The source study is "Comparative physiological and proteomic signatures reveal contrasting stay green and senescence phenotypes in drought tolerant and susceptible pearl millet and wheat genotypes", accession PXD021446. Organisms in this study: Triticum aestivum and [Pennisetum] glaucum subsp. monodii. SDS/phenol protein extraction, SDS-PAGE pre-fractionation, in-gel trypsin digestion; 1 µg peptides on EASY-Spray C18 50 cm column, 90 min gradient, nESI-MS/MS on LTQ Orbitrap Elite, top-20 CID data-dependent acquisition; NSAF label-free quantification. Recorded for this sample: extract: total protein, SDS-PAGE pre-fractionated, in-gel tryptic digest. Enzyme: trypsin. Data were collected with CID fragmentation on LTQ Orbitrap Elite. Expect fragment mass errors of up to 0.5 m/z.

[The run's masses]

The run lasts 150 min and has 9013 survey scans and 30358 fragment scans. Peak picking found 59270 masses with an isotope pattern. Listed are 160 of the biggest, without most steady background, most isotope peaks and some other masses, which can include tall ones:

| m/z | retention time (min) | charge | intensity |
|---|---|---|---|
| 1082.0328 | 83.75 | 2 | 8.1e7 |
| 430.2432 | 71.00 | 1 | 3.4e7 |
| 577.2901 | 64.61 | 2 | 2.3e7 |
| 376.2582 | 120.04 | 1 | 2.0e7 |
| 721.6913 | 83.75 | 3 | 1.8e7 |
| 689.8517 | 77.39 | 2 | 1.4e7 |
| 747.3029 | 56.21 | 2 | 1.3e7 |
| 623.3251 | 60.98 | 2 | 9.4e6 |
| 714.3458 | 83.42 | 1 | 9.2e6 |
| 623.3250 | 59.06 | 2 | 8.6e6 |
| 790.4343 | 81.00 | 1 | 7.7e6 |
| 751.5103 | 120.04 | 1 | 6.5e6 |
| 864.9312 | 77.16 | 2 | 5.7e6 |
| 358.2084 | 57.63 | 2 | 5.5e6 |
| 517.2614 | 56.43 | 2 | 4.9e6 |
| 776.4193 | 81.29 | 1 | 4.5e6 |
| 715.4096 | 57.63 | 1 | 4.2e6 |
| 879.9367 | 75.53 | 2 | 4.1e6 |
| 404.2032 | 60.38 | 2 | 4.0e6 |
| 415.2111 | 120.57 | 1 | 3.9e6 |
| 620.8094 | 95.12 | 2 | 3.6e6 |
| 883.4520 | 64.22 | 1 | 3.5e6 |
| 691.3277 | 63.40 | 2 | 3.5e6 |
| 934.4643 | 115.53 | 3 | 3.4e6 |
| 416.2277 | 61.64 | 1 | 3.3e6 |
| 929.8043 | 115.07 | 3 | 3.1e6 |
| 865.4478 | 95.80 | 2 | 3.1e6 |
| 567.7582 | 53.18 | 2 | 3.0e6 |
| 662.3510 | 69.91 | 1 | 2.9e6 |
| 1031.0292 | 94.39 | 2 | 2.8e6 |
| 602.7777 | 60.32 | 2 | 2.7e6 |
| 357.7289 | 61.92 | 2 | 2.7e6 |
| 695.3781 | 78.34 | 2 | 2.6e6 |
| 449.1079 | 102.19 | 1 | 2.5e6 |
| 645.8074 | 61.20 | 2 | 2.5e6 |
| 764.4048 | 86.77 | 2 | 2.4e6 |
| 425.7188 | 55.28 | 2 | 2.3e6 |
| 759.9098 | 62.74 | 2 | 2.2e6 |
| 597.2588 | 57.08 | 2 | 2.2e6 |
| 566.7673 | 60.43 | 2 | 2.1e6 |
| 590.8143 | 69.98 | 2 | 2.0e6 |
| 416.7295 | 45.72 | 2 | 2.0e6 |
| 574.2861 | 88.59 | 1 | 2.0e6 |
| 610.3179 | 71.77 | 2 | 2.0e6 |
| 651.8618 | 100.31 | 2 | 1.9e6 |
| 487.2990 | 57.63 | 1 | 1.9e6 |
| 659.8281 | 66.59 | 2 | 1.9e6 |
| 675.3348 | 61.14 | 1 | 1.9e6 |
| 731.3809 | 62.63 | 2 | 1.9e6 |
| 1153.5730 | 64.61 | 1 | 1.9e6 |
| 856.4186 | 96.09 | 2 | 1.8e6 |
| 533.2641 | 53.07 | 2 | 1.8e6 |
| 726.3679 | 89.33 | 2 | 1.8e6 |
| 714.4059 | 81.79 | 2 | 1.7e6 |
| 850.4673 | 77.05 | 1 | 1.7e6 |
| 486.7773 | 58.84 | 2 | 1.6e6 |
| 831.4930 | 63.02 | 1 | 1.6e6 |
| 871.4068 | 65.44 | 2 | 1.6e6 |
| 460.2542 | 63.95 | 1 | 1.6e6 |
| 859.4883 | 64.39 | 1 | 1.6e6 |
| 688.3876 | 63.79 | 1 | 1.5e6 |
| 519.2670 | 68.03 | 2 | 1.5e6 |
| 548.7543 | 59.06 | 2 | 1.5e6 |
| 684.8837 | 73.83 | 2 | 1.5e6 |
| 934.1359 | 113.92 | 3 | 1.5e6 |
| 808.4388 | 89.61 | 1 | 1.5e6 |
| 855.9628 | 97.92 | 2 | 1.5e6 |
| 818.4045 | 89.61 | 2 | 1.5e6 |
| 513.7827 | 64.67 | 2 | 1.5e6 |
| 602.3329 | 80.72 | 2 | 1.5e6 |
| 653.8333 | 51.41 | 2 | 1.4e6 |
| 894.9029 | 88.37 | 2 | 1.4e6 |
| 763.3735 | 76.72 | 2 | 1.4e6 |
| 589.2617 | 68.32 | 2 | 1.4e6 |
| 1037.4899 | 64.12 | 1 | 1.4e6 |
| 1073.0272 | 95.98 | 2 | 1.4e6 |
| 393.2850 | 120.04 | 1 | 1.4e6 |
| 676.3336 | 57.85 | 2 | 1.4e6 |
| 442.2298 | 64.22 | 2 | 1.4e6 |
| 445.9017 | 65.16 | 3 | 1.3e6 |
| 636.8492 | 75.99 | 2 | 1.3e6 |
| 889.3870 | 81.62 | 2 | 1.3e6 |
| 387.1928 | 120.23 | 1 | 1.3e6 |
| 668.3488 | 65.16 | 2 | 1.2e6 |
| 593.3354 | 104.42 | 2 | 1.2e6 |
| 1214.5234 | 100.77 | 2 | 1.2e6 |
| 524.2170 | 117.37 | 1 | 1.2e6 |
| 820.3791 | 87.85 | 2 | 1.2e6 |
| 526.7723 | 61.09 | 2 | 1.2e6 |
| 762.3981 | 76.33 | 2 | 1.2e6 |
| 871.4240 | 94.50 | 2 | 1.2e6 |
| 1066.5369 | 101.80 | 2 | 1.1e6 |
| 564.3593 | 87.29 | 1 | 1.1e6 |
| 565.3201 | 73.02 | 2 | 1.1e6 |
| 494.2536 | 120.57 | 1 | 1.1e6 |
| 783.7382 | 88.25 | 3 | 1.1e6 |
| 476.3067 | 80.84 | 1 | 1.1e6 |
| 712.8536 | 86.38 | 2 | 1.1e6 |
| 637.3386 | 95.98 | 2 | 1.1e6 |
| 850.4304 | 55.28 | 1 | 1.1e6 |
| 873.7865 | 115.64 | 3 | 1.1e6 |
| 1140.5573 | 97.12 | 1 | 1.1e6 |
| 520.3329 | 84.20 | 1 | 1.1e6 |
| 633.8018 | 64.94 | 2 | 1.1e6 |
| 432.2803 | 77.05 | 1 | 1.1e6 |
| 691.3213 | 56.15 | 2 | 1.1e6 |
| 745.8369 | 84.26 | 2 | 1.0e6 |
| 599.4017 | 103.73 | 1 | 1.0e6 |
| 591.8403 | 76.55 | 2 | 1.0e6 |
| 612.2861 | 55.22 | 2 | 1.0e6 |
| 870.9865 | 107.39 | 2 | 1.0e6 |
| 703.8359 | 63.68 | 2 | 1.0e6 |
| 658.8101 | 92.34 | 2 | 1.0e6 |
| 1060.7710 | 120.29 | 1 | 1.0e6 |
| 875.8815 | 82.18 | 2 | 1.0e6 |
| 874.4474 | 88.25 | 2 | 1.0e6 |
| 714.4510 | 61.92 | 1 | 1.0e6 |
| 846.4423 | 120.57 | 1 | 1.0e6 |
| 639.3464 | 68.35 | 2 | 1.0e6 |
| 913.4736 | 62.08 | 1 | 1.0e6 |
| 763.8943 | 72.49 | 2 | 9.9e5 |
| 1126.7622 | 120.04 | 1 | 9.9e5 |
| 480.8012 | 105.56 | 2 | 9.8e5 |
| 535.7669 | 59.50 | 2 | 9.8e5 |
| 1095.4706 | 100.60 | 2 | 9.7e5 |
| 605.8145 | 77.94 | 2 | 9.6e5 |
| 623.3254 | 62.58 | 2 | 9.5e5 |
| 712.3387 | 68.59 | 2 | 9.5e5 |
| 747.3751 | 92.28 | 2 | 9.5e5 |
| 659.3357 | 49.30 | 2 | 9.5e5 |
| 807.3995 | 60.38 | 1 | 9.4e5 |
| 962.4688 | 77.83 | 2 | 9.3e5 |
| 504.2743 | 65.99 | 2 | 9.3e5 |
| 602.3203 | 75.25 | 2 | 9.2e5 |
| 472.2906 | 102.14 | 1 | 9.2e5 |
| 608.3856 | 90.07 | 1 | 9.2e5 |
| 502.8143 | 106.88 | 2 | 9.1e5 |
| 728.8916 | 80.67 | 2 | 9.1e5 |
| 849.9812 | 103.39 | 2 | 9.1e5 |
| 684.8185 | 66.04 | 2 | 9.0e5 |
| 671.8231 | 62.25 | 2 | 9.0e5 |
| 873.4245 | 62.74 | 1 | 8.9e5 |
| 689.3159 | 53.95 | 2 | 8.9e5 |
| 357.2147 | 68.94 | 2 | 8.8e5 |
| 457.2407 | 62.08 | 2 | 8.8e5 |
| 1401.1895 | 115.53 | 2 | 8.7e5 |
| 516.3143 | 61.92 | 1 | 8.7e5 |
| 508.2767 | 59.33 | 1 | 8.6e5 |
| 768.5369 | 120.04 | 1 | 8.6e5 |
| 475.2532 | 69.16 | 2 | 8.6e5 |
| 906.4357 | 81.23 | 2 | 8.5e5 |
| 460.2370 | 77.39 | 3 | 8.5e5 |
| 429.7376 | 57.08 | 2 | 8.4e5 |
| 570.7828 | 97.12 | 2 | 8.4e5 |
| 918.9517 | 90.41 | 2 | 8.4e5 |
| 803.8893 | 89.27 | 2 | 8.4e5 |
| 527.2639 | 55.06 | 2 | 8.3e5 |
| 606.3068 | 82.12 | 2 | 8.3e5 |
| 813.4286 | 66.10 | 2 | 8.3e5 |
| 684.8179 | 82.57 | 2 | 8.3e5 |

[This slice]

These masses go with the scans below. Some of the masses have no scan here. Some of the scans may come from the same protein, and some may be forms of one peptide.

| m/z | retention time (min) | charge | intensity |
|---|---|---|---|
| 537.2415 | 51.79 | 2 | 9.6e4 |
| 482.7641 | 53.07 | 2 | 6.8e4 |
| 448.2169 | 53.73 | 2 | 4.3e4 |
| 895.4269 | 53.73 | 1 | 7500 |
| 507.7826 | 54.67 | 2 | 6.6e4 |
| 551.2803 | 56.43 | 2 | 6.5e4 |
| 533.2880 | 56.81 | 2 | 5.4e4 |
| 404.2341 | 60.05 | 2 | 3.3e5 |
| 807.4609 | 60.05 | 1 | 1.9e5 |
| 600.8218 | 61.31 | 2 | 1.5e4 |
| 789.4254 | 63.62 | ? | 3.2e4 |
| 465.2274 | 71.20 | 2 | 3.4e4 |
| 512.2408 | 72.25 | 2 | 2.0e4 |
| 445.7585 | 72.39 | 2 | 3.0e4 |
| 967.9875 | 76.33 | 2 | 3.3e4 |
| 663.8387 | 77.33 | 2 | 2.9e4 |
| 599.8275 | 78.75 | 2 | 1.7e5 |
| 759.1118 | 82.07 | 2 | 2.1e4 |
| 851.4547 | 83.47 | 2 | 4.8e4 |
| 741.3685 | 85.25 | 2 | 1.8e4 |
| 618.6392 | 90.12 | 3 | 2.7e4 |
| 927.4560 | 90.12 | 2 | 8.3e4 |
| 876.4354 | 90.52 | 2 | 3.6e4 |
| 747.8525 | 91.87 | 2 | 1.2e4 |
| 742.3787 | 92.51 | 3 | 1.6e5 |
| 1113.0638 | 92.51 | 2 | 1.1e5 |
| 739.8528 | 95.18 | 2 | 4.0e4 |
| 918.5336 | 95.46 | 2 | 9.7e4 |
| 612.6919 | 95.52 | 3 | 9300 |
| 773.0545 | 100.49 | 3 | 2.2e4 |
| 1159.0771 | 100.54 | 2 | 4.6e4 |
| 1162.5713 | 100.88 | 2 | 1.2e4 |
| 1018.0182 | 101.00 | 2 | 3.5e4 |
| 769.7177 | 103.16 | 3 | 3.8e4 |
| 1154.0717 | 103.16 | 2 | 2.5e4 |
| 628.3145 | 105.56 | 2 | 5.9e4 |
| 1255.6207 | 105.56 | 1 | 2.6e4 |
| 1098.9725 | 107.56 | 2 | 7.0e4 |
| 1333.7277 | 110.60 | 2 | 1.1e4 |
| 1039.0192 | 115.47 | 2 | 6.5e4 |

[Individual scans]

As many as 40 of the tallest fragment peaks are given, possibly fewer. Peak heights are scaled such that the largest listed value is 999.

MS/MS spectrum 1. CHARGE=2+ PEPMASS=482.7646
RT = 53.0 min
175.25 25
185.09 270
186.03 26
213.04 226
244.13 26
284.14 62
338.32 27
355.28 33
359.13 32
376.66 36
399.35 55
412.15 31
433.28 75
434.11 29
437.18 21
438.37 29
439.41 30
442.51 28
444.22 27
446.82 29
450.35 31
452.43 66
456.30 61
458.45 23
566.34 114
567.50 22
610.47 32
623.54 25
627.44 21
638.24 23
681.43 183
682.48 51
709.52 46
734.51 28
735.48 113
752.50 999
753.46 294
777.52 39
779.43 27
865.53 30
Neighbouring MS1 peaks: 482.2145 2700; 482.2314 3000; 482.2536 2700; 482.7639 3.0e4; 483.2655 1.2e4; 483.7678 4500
Assignments: y1 +R (175.25); y2 +Y (338.32); y4 +GK[Carbamyl] (566.34); y5 +D (681.43); y6 +A (752.50); y7 +I (865.53); b2 +VI (213.04); b4 +AD (399.35); b5 +G (456.30); b6 +K[Carbamyl] (627.44); y6-H2O (734.51); y6-NH3 (735.48); b5-H2O (438.37); b6-NH3 (610.47); a2 (185.09); y4+i (567.50); y5+i (682.48); y6+i (753.46)
Proposed sequence: VIADGK[Carbamyl]YR
Match confidence: 90%

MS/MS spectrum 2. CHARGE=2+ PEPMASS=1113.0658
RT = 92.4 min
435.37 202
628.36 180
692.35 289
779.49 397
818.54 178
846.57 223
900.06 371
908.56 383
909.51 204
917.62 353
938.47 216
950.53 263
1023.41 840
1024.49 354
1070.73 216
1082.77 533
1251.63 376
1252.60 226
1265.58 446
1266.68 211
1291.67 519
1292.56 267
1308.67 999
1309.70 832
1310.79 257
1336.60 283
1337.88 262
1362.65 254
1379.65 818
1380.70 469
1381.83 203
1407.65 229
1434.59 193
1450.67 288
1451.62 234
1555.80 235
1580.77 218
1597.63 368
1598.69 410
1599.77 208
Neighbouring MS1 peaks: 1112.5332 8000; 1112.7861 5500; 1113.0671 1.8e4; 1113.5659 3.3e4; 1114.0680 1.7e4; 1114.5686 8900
Assignments: y3 +LFR (435.37); y6 +GAE (692.35); y7 +S (779.49); y8 +E (908.56); y9 +D (1023.41); y11 +GK[Carbamyl] (1251.63); y12 +G (1308.67); y13 +A (1379.65); y14 +A (1450.67); y15 +F (1597.63); b7 (628.36); b9 +FA (846.57); b10 +A (917.62); y13-NH3 (1362.65); y15-NH3 (1580.77); a9 (818.54); y8+i (909.51); y9+i (1024.49); y11+i (1252.60); y12+i (1309.70); y13+i (1380.70); y14+i (1451.62); y15+i (1598.69)
Proposed sequence: ALVTSGVFAAGGK[Carbamyl]DESGAELFR
Match confidence: 40%

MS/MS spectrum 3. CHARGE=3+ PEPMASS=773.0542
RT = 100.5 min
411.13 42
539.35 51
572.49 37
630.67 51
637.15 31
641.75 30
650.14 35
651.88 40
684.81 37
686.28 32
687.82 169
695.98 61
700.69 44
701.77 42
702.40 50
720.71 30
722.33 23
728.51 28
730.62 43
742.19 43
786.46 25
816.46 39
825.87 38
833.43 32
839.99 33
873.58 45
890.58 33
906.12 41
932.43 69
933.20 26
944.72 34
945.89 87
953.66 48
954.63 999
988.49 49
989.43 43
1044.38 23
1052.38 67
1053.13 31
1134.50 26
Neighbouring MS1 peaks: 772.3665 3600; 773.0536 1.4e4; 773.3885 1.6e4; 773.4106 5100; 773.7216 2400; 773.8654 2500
Assignments: y4 (572.49); y6 +VD (786.46); y8 +DS (988.49); y11²⁺ +TIK[Carbamyl] (687.82); b4 (411.13); b7 +PPP (702.40); b8 +N (816.46); y16-NH3²⁺ (945.89)
Proposed sequence: DVPVPPPNQTIK[Carbamyl]DSVDSYFR
Match confidence: 90%

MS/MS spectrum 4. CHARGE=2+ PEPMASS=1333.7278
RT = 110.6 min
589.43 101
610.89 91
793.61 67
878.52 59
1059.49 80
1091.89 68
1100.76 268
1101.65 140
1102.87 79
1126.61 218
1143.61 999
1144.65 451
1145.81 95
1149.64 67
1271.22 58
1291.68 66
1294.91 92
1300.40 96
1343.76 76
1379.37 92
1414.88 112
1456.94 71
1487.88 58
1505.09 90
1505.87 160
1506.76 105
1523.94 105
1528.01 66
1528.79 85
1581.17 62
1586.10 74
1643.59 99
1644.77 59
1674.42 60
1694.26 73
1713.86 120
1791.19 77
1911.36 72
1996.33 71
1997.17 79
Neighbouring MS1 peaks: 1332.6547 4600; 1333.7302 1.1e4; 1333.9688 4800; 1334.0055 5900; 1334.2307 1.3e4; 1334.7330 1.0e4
Assignments: y5 (589.43); y10 (1143.61); y12 +SI (1343.76); y13 +L (1456.94); y14 +A (1528.01); y16 +AD (1713.86); b16 (1523.94); y10-NH3 (1126.61); b16-H2O (1505.87); y10+i (1144.65); b16-H2O+i (1506.76)
Proposed sequence: LGGVTSLPDLADALSIPASK[Carbamyl]QPFLGR
Match confidence: 30%

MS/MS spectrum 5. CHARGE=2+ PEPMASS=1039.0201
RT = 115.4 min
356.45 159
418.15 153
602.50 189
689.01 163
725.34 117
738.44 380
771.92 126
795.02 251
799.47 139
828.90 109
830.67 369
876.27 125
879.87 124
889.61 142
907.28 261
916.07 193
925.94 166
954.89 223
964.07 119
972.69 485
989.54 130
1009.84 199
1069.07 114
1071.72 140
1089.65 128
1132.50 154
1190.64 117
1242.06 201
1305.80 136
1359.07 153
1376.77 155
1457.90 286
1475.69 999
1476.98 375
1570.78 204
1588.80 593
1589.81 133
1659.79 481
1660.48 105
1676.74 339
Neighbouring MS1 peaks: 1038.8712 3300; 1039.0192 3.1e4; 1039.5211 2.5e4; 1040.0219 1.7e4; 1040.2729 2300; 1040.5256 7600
Assignments: y3 +K[Carbamyl]LD (418.15); y5 +IA (602.50); b11 (1089.65); b12 +T (1190.64); b13 +D (1305.80); b14 +A (1376.77); b15 +V (1475.69); b16 +I (1588.80); b17 +A (1659.79); b16-H2O (1570.78); b18²⁺ or y18-H2O²⁺ (916.07); b19²⁺ or y19-H2O²⁺ (972.69); b16+i (1589.81)
Proposed sequence: DLGGTSTTQEVTDAVIAK[Carbamyl]LD
Match confidence: 40%

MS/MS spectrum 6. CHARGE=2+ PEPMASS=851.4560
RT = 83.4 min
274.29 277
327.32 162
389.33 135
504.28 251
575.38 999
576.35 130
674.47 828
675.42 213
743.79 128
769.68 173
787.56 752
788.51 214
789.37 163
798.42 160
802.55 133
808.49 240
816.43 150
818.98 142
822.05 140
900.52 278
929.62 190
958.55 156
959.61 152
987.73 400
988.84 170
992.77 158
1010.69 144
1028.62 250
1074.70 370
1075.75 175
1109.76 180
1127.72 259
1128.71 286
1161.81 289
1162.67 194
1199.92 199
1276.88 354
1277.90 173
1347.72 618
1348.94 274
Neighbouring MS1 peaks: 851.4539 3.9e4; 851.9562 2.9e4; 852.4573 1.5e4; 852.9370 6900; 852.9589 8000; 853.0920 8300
Assignments: y2 +VR (274.29); y3 +D (389.33); y4 +D (504.28); y5 +A (575.38); y6 +V (674.47); y7 +L (787.56); y8 +L (900.52); y9 +S (987.73); y10 +S (1074.70); y11 +S (1161.81); y12 +D (1276.88); y13 +A (1347.72); b9 (802.55); b11 +LL (1028.62); b12 +V (1127.72); b11-H2O (1010.69); b12-H2O (1109.76); a4 (327.32); y5+i (576.35); y6+i (675.42); y7+i (788.51); y9+i (988.84); y10+i (1075.75); y11+i (1162.67); y12+i (1277.90)
Proposed sequence: VVGVADSSSLLVADDVR
Match confidence: 99%

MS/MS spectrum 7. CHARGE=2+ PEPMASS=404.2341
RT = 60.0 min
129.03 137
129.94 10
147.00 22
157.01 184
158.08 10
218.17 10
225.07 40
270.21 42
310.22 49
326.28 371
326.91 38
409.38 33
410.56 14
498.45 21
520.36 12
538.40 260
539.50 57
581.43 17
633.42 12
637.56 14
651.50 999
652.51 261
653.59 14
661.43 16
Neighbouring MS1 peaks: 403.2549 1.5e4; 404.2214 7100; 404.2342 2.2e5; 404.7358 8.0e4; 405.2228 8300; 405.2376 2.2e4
Assignments: y1 +K (147.00); y2 +Y (310.22); y3 +V (409.38); y4 +E (538.40); y5 +I (651.50); y5²⁺ (326.28); b2 +GV (157.01); b3 +I (270.21); b5 +EV (498.45); b6 +Y (661.43); a2 or y1-H2O (129.03); y4+i (539.50); y5+i (652.51)
Proposed sequence: GVIEVYK
Match confidence: 99%

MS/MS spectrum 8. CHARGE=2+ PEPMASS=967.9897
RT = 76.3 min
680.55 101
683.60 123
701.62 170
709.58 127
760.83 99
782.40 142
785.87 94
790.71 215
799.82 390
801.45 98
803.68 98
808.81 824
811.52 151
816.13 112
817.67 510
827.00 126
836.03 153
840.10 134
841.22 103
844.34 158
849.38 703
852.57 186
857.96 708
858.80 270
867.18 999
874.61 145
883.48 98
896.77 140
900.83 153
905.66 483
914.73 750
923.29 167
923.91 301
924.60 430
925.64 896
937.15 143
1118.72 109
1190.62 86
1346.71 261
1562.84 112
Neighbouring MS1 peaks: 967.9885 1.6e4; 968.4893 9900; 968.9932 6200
Assignments: y8 (817.67); b7 (701.62); b11 (1118.72); b13 +EV (1346.71); b17²⁺ (867.18); b18²⁺ +I (923.91); b7-H2O (683.60); b15 or y16 (1562.84)
Proposed sequence: TRDLGGTSTTQEVTDAVIA
Match confidence: 50%

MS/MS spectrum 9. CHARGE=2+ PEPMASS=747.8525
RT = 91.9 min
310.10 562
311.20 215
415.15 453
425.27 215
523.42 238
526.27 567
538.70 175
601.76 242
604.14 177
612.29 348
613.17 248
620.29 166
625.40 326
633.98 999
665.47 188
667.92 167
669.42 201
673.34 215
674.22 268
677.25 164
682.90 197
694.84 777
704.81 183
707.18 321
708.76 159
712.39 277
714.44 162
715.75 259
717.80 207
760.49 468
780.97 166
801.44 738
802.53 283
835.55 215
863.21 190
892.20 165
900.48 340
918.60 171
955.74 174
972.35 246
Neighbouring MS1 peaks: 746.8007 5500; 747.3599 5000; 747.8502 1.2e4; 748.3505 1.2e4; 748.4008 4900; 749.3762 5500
Assignments: y2 +YK (310.10); y3 +D (425.27); y4 +T (526.27); y5 +F (673.34); y7 +AG (801.44); y8 +K[Carbamyl] (972.35); y10²⁺ +FM[Oxidation] (633.98); y6-H2O (712.39); b5-NH3 (677.25); y7+i (802.53)
Proposed sequence: DLFM[Oxidation]K[Carbamyl]AGFTDYK
Match confidence: 90%

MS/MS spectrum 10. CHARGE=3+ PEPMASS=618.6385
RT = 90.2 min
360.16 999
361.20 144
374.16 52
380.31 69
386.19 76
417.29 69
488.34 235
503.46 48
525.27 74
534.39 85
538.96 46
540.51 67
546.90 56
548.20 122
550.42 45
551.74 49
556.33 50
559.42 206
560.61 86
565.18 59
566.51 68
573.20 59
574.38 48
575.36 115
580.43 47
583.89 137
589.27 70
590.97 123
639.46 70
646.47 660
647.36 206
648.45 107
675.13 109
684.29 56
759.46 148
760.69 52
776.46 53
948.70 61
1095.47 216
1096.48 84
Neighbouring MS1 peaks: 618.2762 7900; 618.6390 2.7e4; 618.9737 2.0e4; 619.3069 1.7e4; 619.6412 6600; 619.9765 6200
Assignments: y3 +ELR (417.29); y4 +A (488.34); y5 +A (559.42); y6 +S (646.47); y7 +I (759.46); y7²⁺ (380.31); b6 (776.46); b9 +DGF (1095.47); b9²⁺ (548.20); b11-H2O²⁺ (639.46); b12-H2O²⁺ (675.13); y5+i (560.61); y6+i (647.36); b9+i (1096.48)
Proposed sequence: VFDK[Carbamyl]DQDGFISAAELR
Match confidence: 70%
Close rivals: [Carbamyl]-VFDKDQDGFISAAELR (15%)
These differ only in where the modification sits.

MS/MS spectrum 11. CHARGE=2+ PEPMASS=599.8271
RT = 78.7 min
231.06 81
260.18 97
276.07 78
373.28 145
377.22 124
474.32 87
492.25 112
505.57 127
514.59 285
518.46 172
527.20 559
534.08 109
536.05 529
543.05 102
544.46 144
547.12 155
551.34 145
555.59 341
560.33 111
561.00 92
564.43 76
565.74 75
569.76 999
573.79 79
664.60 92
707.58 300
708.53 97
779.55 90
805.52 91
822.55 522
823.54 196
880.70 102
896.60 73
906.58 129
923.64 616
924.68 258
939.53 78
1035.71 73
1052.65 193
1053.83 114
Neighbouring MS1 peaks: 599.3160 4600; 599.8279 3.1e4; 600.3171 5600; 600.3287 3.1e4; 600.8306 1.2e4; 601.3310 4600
Assignments: y2 +IK (260.18); y3 +I (373.28); y4 +K[Carbamyl] (544.46); y5 +Y (707.58); y6 +D (822.55); y7 +T (923.64); y8²⁺ +F (536.05); y9²⁺ +G (564.43); b3 +AGF (276.07); b4 +T (377.22); b5 +D (492.25); b8 +YK[Carbamyl]I (939.53); b9 +I (1052.65); y6-NH3 (805.52); y7-NH3 (906.58); y9-H2O²⁺ (555.59); b5-H2O (474.32); b9-NH3 (1035.71); b9²⁺ or y8-H2O²⁺ (527.20); y5+i (708.53); y6+i (823.54); y7+i (924.68); b9+i (1053.83)
Proposed sequence: AGFTDYK[Carbamyl]IIK
Match confidence: 90%

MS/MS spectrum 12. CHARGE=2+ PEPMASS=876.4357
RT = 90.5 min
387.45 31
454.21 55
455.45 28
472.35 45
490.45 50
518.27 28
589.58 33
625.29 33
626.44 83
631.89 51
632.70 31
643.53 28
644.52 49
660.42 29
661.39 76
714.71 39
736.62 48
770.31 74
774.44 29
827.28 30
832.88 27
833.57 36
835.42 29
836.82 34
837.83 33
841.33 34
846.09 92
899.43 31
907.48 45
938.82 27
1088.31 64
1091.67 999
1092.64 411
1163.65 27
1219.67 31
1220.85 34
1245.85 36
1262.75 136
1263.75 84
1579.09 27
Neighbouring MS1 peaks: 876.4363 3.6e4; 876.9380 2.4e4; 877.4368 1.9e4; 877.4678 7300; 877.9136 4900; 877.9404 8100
Assignments: y3 +LVR (387.45); y4 +M (518.27); y5 +A (589.58); y6 +F (736.62); y9 +PEE (1091.67); y10 +K[Carbamyl] (1262.75); y10²⁺ (631.89); b5 (490.45); b6 +K[Carbamyl] (661.39); b10 (1163.65); y10-NH3 (1245.85); b5-H2O (472.35); b6-H2O (643.53); b6-NH3 (644.52); y9+i (1092.64); y10+i (1263.75)
Proposed sequence: STSDVK[Carbamyl]PEEFAMLVR
Match confidence: 90%

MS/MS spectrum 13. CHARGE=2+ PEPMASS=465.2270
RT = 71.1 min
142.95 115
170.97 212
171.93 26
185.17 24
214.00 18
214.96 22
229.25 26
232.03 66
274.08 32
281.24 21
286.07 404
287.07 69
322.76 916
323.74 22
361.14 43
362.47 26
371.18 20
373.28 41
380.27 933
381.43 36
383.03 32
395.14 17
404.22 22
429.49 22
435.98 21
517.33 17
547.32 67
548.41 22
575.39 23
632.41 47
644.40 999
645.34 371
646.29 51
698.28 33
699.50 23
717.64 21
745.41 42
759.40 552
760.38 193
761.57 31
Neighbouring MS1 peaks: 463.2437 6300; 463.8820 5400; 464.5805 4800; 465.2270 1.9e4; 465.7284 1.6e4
Assignments: y2 +GR (232.03); y3 +E (361.14); y4 +W (547.32); y4²⁺ (274.08); y5 +P (644.40); y5²⁺ (322.76); y6 +D (759.40); y6²⁺ (380.27); b2 +GL (170.97); b3 +D (286.07); b4 +P (383.03); b6 +WE (698.28); y2-H2O (214.00); a2 (142.95); y4+i (548.41); y5+i (645.34); y6+i (760.38)
Proposed sequence: GLDPWEGR
Match confidence: 99%

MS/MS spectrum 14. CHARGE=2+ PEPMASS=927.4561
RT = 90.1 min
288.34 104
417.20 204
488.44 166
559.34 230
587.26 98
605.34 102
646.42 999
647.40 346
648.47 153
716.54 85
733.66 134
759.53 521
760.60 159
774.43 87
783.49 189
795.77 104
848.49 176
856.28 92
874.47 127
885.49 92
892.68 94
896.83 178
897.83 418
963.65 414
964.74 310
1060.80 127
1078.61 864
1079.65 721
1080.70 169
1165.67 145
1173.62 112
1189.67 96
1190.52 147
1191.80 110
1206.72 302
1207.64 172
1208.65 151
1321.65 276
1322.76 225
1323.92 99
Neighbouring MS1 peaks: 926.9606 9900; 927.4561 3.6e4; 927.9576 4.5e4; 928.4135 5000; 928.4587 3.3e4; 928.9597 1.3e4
Assignments: y2 +LR (288.34); y3 +E (417.20); y4 +A (488.44); y5 +A (559.34); y6 +S (646.42); y7 +I (759.53); y9 +GF (963.65); y10 +D (1078.61); y11 +Q (1206.72); y12 +D (1321.65); b10 (1208.65); y11-NH3 (1189.67); b7-NH3 (874.47); y6+i (647.40); y7+i (760.60); y9+i (964.74); y10+i (1079.65); y11+i (1207.64); y12+i (1322.76)
Proposed sequence: VFDK[Carbamyl]DQDGFISAAELR
Match confidence: 85%
Close rivals: [Carbamyl]-VFDKDQDGFISAAELR (5%)
These differ only in where the modification sits.

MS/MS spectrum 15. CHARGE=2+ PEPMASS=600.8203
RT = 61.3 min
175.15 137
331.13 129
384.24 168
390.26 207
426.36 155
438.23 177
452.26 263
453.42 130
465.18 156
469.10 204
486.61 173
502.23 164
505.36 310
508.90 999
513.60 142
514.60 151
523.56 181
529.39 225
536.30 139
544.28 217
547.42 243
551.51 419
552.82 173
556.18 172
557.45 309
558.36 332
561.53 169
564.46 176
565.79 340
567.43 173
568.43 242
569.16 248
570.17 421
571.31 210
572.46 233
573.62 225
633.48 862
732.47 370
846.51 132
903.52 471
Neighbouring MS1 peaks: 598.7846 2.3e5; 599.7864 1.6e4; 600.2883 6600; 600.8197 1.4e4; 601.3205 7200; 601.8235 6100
Assignments: y1 +R (175.15); y4 +GSA (390.26); y5 +D (505.36); y6 +Q (633.48); y7 +V (732.47); y8 +N (846.51); y9 +G (903.52); y10²⁺ +L (508.90); y11²⁺ +A (544.28); b6 (568.43); b5-NH3 or y9²⁺ (452.26)
Proposed sequence: LALGNVQDGSAR
Match confidence: 99%

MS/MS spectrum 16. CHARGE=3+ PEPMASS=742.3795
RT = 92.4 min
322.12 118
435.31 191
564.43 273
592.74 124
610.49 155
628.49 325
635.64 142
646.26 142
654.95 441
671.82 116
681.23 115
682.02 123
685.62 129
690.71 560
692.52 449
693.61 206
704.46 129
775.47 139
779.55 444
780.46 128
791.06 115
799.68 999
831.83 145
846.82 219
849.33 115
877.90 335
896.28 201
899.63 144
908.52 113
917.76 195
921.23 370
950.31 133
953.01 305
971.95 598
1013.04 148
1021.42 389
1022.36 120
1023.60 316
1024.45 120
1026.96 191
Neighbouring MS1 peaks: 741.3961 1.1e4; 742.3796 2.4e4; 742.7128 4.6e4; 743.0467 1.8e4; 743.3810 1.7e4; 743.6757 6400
Assignments: y3 +LFR (435.31); y4 +E (564.43); y6 +GA (692.52); y7 +S (779.55); y8 +E (908.52); y9 +D (1023.60); y12²⁺ +GGK[Carbamyl] (654.95); y13²⁺ +A (690.71); y15²⁺ +FA (799.68); y16²⁺ +V (849.33); y17²⁺ +G (877.90); y18²⁺ +S (921.23); y19²⁺ +T (971.95); y20²⁺ +V (1021.42); b7 (628.49); b8 +F (775.47); b10 +AA (917.76); b18²⁺ (831.83); b19²⁺ +E (896.28); b7-H2O (610.49); b10-H2O (899.63); y6+i (693.61); y7+i (780.46); y9+i (1024.45)
Proposed sequence: ALVTSGVFAAGGK[Carbamyl]DESGAELFR
Match confidence: 70%

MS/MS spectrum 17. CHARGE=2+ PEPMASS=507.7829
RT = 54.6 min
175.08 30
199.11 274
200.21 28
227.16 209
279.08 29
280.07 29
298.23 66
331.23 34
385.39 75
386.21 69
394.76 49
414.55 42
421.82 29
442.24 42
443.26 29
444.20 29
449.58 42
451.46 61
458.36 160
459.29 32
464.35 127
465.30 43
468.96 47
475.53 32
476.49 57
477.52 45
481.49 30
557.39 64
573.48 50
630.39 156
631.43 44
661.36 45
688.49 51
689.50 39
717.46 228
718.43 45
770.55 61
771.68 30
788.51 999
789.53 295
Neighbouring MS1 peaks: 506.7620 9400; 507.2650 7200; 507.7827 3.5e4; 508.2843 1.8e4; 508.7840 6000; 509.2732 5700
Assignments: y1 +R (175.08); y4 +PVS (458.36); y5 +D (573.48); y6 +G (630.39); y7 +S (717.46); y8 +A (788.51); y8²⁺ (394.76); y9²⁺ +I (451.46); b2 +II (227.16); b3 +A (298.23); b4 +S (385.39); b6 +GD (557.39); y8-H2O (770.55); y4+i (459.29); y6+i (631.43); y7+i (718.43); y8-H2O+i (771.68); y8+i (789.53)
Proposed sequence: IIASGDPVSR
Match confidence: 99%

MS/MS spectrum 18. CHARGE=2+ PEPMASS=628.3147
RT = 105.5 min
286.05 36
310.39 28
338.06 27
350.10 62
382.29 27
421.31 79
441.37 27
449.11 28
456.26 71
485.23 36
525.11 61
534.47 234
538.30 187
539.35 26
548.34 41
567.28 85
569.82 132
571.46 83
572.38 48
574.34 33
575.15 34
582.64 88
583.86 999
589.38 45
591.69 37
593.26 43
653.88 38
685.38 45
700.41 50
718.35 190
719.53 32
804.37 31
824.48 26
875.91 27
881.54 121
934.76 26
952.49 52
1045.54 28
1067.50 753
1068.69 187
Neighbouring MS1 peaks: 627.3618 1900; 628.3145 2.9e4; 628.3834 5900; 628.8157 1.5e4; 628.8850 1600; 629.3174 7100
Assignments: y5 (538.30); y6 +F (685.38); b4 (456.26); b5 +D (571.46); b6 +F (718.35); b7 +Y (881.54); b8 +A (952.49); b9 +D (1067.50); b6-H2O (700.41); y5+i (539.35); b6+i (719.53); b9+i (1068.69)
Proposed sequence: ITIQDFYADVA
Match confidence: 99%

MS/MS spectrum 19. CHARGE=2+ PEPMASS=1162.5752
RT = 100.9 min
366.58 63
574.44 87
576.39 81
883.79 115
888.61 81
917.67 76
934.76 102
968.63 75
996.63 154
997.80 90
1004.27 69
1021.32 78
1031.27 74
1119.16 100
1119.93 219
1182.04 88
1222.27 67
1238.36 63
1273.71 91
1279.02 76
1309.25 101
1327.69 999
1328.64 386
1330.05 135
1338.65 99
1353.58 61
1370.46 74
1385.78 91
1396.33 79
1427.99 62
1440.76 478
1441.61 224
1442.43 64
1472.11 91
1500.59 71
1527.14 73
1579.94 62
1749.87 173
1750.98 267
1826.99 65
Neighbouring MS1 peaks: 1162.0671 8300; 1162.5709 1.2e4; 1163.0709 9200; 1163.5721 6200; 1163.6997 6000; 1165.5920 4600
Assignments: y8 (888.61); y12 (1327.69); y13 +I (1440.76); y16 +PLV (1749.87); y19²⁺ +PDV (1031.27); b5 (574.44); b8 +PLV (883.79); b9 +I (996.63); a9 (968.63); b9+i (997.80); y12+i (1328.64); y13+i (1441.61)
Proposed sequence: M[Oxidation]DPDVPLVIPEVNPEAMADVR as its M+1 isotope
Match confidence: 70%

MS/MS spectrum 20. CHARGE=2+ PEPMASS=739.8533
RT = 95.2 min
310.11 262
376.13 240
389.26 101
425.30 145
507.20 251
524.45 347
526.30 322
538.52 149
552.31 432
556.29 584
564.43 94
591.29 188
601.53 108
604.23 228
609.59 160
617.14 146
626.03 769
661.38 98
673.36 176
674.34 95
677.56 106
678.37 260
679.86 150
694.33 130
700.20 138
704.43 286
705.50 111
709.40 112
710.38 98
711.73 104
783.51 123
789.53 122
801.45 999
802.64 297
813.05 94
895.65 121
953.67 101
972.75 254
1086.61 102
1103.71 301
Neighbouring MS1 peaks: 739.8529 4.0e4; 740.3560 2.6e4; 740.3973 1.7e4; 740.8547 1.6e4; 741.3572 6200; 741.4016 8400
Against scan 9, the neutral mass is about 16.00 Da lighter. Shared peaks include that scan's y2, y3, y4, y5, y7 and y8. Moved by the same mass, divided by the ion's charge: scan 9's y10²⁺ to 626.03.
Assignments: y2 +YK (310.11); y3 +D (425.30); y4 +T (526.30); y5 +F (673.36); y7 +AG (801.45); y8 +K[Carbamyl] (972.75); y9 +M (1103.71); y9²⁺ (552.31); y10²⁺ +F (626.03); b3 +DLF (376.13); b4 +M (507.20); b5 +K[Carbamyl] (678.37); b8 +AGF (953.67); y7-H2O (783.51); y9-NH3 (1086.61); b5-NH3 (661.38); b7-NH3 (789.53); y5+i (674.34); y7+i (802.64)
Proposed sequence: DLFMK[Carbamyl]AGFTDYK
Match confidence: 90%

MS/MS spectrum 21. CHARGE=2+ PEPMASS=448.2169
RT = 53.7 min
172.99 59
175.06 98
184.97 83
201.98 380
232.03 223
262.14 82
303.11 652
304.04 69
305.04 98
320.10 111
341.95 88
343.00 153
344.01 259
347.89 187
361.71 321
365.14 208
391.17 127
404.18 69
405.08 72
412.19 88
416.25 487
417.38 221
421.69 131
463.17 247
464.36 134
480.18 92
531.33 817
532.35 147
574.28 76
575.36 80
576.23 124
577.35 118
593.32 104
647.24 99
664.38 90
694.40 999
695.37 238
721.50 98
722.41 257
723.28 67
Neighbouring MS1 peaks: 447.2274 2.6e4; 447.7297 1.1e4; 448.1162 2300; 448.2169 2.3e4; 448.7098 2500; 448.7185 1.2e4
Assignments: y1 +R (175.06); y2 +G (232.03); y3 +A (303.11); y4 +L (416.25); y5 +D (531.33); y6 +Y (694.40); y7²⁺ +N (405.08); b2 +SN (201.98); b3 +Y (365.14); b4 +D (480.18); b5 +L (593.32); b6 +A (664.38); b7 +G (721.50); b2-NH3 (184.97); b4-NH3 (463.17); b5-H2O (575.36); b5-NH3 (576.23); b6-NH3 (647.24); y6²⁺ or b3-NH3 (347.89); y5+i (532.35); y6+i (695.37)
Proposed sequence: SNYDLAGR
Match confidence: 99%

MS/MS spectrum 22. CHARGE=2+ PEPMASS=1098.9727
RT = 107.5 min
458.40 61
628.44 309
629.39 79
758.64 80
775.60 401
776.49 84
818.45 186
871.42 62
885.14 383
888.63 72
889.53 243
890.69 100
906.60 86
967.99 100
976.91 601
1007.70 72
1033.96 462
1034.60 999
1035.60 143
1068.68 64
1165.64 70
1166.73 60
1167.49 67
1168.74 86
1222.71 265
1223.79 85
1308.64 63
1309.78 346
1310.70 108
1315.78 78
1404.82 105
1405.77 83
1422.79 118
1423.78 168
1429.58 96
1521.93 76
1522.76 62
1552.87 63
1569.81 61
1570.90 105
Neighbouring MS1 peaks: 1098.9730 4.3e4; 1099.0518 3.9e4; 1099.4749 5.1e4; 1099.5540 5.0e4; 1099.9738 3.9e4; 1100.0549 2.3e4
Assignments: no ion series assigned
Proposed sequence: unknown

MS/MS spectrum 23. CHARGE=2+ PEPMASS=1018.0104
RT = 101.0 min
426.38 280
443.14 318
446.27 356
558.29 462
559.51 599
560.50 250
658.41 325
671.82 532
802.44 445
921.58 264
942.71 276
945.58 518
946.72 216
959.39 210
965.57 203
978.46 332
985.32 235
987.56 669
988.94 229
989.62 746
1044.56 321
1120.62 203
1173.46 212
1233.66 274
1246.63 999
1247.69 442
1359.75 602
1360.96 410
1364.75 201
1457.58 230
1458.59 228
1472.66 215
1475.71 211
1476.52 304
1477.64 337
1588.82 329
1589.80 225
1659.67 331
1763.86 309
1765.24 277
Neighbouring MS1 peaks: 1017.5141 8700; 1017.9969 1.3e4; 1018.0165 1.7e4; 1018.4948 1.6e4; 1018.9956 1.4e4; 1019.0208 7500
Assignments: y4 (446.27); y5 +I (559.51); y6 +V (658.41); y9 +TDA (945.58); y10 +V (1044.56); b15 (1475.71); b16 +I (1588.82); b17 +A (1659.67); b15-H2O (1457.58); b12-NH3 or y11 (1173.46); y5+i (560.50); y9+i (946.72); b15-H2O+i (1458.59); b16+i (1589.80)
Proposed sequence: DLGGTSTTQEVTDAVIAKLD as its M+1 isotope
Match confidence: 55%
Close rivals: DLGGTSTTQ[Deamidated]EVTDAVIAKLD (25%)
The extra dalton could be deamidation or an isotope peak.

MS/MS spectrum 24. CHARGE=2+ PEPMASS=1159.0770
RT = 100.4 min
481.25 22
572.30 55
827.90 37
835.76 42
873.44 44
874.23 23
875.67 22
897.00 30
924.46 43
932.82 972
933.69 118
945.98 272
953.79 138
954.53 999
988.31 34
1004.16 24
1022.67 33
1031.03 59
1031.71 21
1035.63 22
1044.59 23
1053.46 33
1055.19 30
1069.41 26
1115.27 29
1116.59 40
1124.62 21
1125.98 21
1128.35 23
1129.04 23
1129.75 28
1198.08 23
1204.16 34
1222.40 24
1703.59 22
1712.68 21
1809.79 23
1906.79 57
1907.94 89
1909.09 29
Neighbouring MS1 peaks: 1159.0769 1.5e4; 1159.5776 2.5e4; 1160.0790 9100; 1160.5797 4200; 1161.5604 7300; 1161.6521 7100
Assignments: no ion series assigned
Proposed sequence: no peptide assigned

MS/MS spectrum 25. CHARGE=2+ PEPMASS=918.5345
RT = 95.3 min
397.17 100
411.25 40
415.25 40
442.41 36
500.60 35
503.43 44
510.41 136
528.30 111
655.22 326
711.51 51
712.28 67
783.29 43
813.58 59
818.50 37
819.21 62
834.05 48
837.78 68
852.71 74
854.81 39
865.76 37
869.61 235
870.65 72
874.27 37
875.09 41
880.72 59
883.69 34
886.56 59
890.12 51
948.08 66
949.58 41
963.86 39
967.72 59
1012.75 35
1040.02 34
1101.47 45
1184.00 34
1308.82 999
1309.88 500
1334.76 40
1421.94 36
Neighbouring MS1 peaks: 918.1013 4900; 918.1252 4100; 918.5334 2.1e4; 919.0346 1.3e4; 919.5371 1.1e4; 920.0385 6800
Assignments: y5 (503.43); y9 (869.61); y14 (1308.82); y14²⁺ (655.22); y15 +I (1421.94); y15²⁺ (711.51); y17²⁺ +TL (818.50); b4 (415.25); b5 +I (528.30); b10 (967.72); y9-NH3 (852.71); b4-H2O (397.17); b5-H2O (510.41); b10-H2O (949.58); a5 (500.60); y9+i (870.65); y14+i (1309.88)
Proposed sequence: TVTLIPGDGIGPLVTGAVR
Match confidence: 90%

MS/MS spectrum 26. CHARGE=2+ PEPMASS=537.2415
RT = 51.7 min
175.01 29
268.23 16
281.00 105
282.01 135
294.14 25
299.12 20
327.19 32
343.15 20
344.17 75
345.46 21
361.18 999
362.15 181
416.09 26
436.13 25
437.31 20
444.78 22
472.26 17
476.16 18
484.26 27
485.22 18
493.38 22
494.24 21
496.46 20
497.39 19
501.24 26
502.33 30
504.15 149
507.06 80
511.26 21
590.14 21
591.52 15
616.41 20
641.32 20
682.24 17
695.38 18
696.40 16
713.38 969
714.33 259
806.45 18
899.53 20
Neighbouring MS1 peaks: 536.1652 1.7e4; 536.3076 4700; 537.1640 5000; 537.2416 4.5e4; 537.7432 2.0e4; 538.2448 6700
Assignments: y1 +R (175.01); y2 +W (361.18); y4 +ND (590.14); b4 (484.26); b6 +ND (713.38); b7 +W (899.53); y2-H2O (343.15); y2-NH3 (344.17); a3 (327.19); y2+i (362.15); b6+i (714.33)
Proposed sequence: [Gln->pyro-Glu]-QRSENDWR
Match confidence: 99%

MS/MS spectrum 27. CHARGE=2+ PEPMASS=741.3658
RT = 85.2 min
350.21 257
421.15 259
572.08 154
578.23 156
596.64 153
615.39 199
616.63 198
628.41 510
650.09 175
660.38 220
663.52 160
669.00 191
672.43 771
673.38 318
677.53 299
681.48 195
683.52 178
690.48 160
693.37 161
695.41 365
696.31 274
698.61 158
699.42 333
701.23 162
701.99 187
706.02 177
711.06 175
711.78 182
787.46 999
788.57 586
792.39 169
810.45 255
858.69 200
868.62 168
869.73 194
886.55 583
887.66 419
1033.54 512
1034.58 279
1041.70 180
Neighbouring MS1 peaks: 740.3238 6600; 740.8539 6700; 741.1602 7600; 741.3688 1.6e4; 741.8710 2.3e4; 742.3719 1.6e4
Assignments: y5 (615.39); y6 +G (672.43); y7 +D (787.46); y8 +V (886.55); y9 +F (1033.54); b3 +FSD (350.21); b6 +VFV (695.41); b7 +D (810.45); b5-H2O (578.23); b7-H2O (792.39); y6+i (673.38); y7+i (788.57); y8+i (887.66); y9+i (1034.58)
Proposed sequence: FSDVFVDGPTLER
Match confidence: 99%

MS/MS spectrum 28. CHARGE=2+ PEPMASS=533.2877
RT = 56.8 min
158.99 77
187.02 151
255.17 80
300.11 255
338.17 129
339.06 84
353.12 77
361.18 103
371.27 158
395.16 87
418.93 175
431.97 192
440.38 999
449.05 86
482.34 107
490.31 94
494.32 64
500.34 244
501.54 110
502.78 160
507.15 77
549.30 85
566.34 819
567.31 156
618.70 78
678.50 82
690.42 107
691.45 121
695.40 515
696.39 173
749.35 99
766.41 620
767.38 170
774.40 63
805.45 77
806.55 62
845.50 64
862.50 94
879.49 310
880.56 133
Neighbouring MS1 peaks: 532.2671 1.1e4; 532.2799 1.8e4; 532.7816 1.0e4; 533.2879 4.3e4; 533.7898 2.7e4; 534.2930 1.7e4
Assignments: y2 +YR (338.17); y4 +GK[Carbamyl] (566.34); y5 +E (695.40); y6 +A (766.41); y7 +I (879.49); y7²⁺ (440.38); b2 +SV (187.02); b3 +I (300.11); b4 +A (371.27); b5 +E (500.34); y4-NH3 (549.30); y6-NH3 (749.35); y7-NH3 (862.50); b4-H2O (353.12); b5-H2O (482.34); a2 (158.99); y4+i (567.31); y5+i (696.39); y6+i (767.38); y7+i (880.56)
Proposed sequence: SVIAEGK[Carbamyl]YR
Match confidence: 90%

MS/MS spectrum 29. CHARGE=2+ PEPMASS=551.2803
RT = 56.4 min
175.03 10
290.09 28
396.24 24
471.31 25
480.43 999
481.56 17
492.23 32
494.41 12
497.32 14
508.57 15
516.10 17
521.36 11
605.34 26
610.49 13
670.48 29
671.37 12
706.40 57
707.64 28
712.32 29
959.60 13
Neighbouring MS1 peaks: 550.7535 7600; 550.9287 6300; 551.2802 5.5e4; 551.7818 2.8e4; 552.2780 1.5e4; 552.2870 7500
Assignments: y2 +DR (290.09); y4 +SD (492.23); y5 +I (605.34); y6 +T (706.40); y9²⁺ +PGV (480.43); b5 (396.24); b6 +T (497.32); b7 +I (610.49); y9-H2O²⁺ (471.31)
Proposed sequence: AAPGVTISDDR
Match confidence: 99%

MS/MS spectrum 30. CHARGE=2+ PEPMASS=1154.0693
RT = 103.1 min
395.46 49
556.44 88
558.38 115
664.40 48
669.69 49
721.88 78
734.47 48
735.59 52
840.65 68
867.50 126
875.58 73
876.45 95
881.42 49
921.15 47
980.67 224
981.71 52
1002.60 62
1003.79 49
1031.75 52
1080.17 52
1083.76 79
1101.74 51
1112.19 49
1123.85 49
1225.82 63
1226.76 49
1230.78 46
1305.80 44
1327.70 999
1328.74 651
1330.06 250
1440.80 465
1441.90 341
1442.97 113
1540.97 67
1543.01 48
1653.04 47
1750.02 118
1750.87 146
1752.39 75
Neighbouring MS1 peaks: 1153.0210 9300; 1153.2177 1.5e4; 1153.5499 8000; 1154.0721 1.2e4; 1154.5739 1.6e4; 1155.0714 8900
Assignments: y9 (1002.60); y10 +V (1101.74); y11 +E (1230.78); y12 +P (1327.70); y12²⁺ (664.40); y13 +I (1440.80); y15 +LV (1653.04); y16 +P (1750.02); y16²⁺ (875.58); b5 (558.38); b8 +PLV (867.50); b9 +I (980.67); b12 +PEV (1305.80); b9+i (981.71); y9+i (1003.79); y12+i (1328.74); y13+i (1441.90); y16+i (1750.87)
Proposed sequence: MDPDVPLVIPEVNPEAMADVR
Match confidence: 90%

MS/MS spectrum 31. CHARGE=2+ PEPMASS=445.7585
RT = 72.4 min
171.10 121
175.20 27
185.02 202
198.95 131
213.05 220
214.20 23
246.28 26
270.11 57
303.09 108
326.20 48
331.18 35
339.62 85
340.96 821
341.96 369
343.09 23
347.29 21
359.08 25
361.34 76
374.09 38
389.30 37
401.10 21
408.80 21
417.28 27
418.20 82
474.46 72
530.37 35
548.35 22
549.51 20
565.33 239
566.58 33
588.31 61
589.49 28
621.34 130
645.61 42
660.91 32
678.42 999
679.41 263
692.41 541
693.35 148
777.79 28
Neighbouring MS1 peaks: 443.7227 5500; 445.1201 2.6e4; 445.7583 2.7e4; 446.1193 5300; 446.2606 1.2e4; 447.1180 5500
Assignments: y1 +R (175.20); y2 +A (246.28); y3 +D (361.34); y4 +L (474.46); y5 +F (621.34); y6 +A (692.41); b2 +VV (198.95); b3 +A (270.11); b4 +F (417.28); b5 +L (530.37); a2 (171.10); a4 (389.30); y6+i (693.35)
Proposed sequence: VVAFLDAR
Match confidence: 90%

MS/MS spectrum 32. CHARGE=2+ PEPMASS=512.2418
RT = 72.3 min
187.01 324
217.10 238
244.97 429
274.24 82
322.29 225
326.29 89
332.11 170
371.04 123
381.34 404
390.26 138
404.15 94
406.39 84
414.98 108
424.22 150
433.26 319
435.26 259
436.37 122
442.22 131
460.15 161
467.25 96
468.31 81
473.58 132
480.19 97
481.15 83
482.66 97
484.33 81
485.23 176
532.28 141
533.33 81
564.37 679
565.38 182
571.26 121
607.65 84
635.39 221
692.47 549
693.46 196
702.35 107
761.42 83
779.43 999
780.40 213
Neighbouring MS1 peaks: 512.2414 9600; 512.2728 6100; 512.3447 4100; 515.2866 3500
Assignments: y2 +FR (322.29); y3 +L (435.26); y4 +E (564.37); y5 +A (635.39); y6 +G (692.47); y7 +S (779.43); y7²⁺ (390.26); b2 +DE (244.97); b3 +S (332.11); b5 +GA (460.15); b7 +EL (702.35); y7-H2O (761.42); y7-H2O²⁺ (381.34); b5-H2O (442.22); b6-H2O (571.26); a2 (217.10); y4+i (565.38); y6+i (693.46); y7+i (780.40)
Proposed sequence: DESGAELFR
Match confidence: 99%

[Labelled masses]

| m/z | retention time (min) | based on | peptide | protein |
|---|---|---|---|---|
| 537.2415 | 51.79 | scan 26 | [Gln->pyro-Glu]-QRSENDWR | O-methyltransferase domain-containing protein (A0A9R1M151) |
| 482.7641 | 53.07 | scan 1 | VIADGK[Carbamyl]YR | a variant or close relative of Isopropylmalate dehydrogenase-like domain-containing protein (A0A3B6QHG5) |
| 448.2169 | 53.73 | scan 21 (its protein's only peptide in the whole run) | SNYDLAGR | chitinase (A0A9R1DPJ5) (rests on one peptide) |
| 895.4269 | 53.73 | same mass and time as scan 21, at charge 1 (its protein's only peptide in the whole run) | SNYDLAGR | chitinase (A0A9R1DPJ5) (rests on one peptide) |
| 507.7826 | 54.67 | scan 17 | IIASGDPVSR | Homoserine dehydrogenase (A0A9R1HVL1) |
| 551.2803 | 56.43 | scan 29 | AAPGVTISDDR | aspartate-semialdehyde dehydrogenase (A0A9R1KVE0) |
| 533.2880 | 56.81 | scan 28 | SVIAEGK[Carbamyl]YR | Isopropylmalate dehydrogenase-like domain-containing protein (A0A3B6QHG5) |
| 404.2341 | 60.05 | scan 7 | GVIEVYK | O-methyltransferase domain-containing protein (A0A9R1M151) |
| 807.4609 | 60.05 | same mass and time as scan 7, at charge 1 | GVIEVYK | O-methyltransferase domain-containing protein (A0A9R1M151) |
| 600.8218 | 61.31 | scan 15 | LALGNVQDGSAR | Uncharacterized protein (A0A3B6C5E7) |
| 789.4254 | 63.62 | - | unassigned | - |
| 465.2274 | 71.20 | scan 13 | GLDPWEGR | Uncharacterized protein (A0A3B6C5E7) |
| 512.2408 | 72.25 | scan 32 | DESGAELFR | O-methyltransferase domain-containing protein (A0A9R1M151) |
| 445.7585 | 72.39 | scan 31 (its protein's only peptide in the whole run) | VVAFLDAR | hydroperoxide dehydratase (A0A3B6NPM1) (rests on one peptide) |
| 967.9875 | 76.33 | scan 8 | TRDLGGTSTTQEVTDAVIA (uncertain) | Isopropylmalate dehydrogenase-like domain-containing protein (A0A3B6QHG5), if the peptide is right |
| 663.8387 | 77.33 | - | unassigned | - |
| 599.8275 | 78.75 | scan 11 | AGFTDYK[Carbamyl]IIK | O-methyltransferase domain-containing protein (A0A9R1M151) |
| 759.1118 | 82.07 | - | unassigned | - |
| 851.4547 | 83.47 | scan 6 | VVGVADSSSLLVADDVR | Homoserine dehydrogenase (A0A9R1HVL1) |
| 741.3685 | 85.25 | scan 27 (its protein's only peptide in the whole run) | FSDVFVDGPTLER | 1-(5-phosphoribosyl)-5-[(5-phosphoribosylamino)methylideneamino] imidazole-4-carboxamide isomerase HISN3, chloroplastic (A0A3B5YZ29) (rests on one peptide) |
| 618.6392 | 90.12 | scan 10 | VFDK[Carbamyl]DQDGFISAAELR (site uncertain) | Calmodulin (P04464) |
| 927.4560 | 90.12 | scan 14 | VFDK[Carbamyl]DQDGFISAAELR (site uncertain) | Calmodulin (P04464) |
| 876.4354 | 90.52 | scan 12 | STSDVK[Carbamyl]PEEFAMLVR | Uncharacterized protein (A0A3B6C5E7) |
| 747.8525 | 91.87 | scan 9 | DLFM[Oxidation]K[Carbamyl]AGFTDYK | O-methyltransferase domain-containing protein (A0A9R1M151) |
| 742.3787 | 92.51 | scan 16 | ALVTSGVFAAGGK[Carbamyl]DESGAELFR (uncertain) | O-methyltransferase domain-containing protein (A0A9R1M151), if the peptide is right |
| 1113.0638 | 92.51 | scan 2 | ALVTSGVFAAGGK[Carbamyl]DESGAELFR (only a guess) | O-methyltransferase domain-containing protein (A0A9R1M151), if the peptide is right |
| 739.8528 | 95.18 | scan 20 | DLFMK[Carbamyl]AGFTDYK | O-methyltransferase domain-containing protein (A0A9R1M151) |
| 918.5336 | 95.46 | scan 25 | TVTLIPGDGIGPLVTGAVR | Isopropylmalate dehydrogenase-like domain-containing protein (A0A3B6QHG5) |
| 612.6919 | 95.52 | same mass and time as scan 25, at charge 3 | TVTLIPGDGIGPLVTGAVR | Isopropylmalate dehydrogenase-like domain-containing protein (A0A3B6QHG5) |
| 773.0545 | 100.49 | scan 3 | DVPVPPPNQTIK[Carbamyl]DSVDSYFR | Uncharacterized protein (A0A3B6C5E7) |
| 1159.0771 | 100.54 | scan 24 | unassigned | - |
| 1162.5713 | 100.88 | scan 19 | M[Oxidation]DPDVPLVIPEVNPEAMADVR as its M+1 isotope (uncertain) | aspartate-semialdehyde dehydrogenase (A0A9R1KVE0), if the peptide is right |
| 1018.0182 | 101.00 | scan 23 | DLGGTSTTQEVTDAVIAKLD as its M+1 isotope (uncertain) | Isopropylmalate dehydrogenase-like domain-containing protein (A0A3B6QHG5) |
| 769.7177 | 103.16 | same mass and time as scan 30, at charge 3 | MDPDVPLVIPEVNPEAMADVR | aspartate-semialdehyde dehydrogenase (A0A9R1KVE0) |
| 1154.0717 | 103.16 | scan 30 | MDPDVPLVIPEVNPEAMADVR | aspartate-semialdehyde dehydrogenase (A0A9R1KVE0) |
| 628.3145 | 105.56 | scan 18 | ITIQDFYADVA | Subtilisin-like protease (A0A9R1IDQ8) |
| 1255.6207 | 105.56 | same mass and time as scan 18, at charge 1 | ITIQDFYADVA | Subtilisin-like protease (A0A9R1IDQ8) |
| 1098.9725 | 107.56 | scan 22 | unassigned | - |
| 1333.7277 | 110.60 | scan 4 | LGGVTSLPDLADALSIPASK[Carbamyl]QPFLGR (only a guess) | O-methyltransferase domain-containing protein (A0A9R1M151), if the peptide is right |
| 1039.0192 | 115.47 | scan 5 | DLGGTSTTQEVTDAVIAK[Carbamyl]LD (only a guess) | Isopropylmalate dehydrogenase-like domain-containing protein (A0A3B6QHG5), if the peptide is right |

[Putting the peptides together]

- Scans 1, 23, 25 and 28: 4 peptides of Isopropylmalate dehydrogenase-like domain-containing protein (LOC123144694, A0A3B6QHG5, Triticum aestivum) or of its close relatives. Scans 5 and 8 may belong here too.
- Scans 3, 12, 13 and 15: 4 peptides of Uncharacterized protein (LOC123045010, A0A3B6C5E7, Triticum aestivum). These scans cover residues 45-52, 134-145 and 180-214 of its 734 residues.
- Scans 6 and 17: 2 peptides of Homoserine dehydrogenase (CFC21_076950, A0A9R1HVL1, Triticum aestivum). These scans cover residues 44-60 and 185-194 of its 385 residues.
- Scans 7, 9, 11, 20, 26 and 32: 5 peptides of O-methyltransferase domain-containing protein (CFC21_100548, A0A9R1M151, Triticum aestivum). These scans cover residues 93-101, 335-357 and 363-369 of its 369 residues. Scans 2, 4 and 16 may belong here too.
- Scans 29 and 30: 2 peptides of aspartate-semialdehyde dehydrogenase (CFC21_073636, A0A9R1KVE0, Triticum aestivum). These scans cover residues 136-156 and 304-314 of its 374 residues. Scan 19 may belong here too.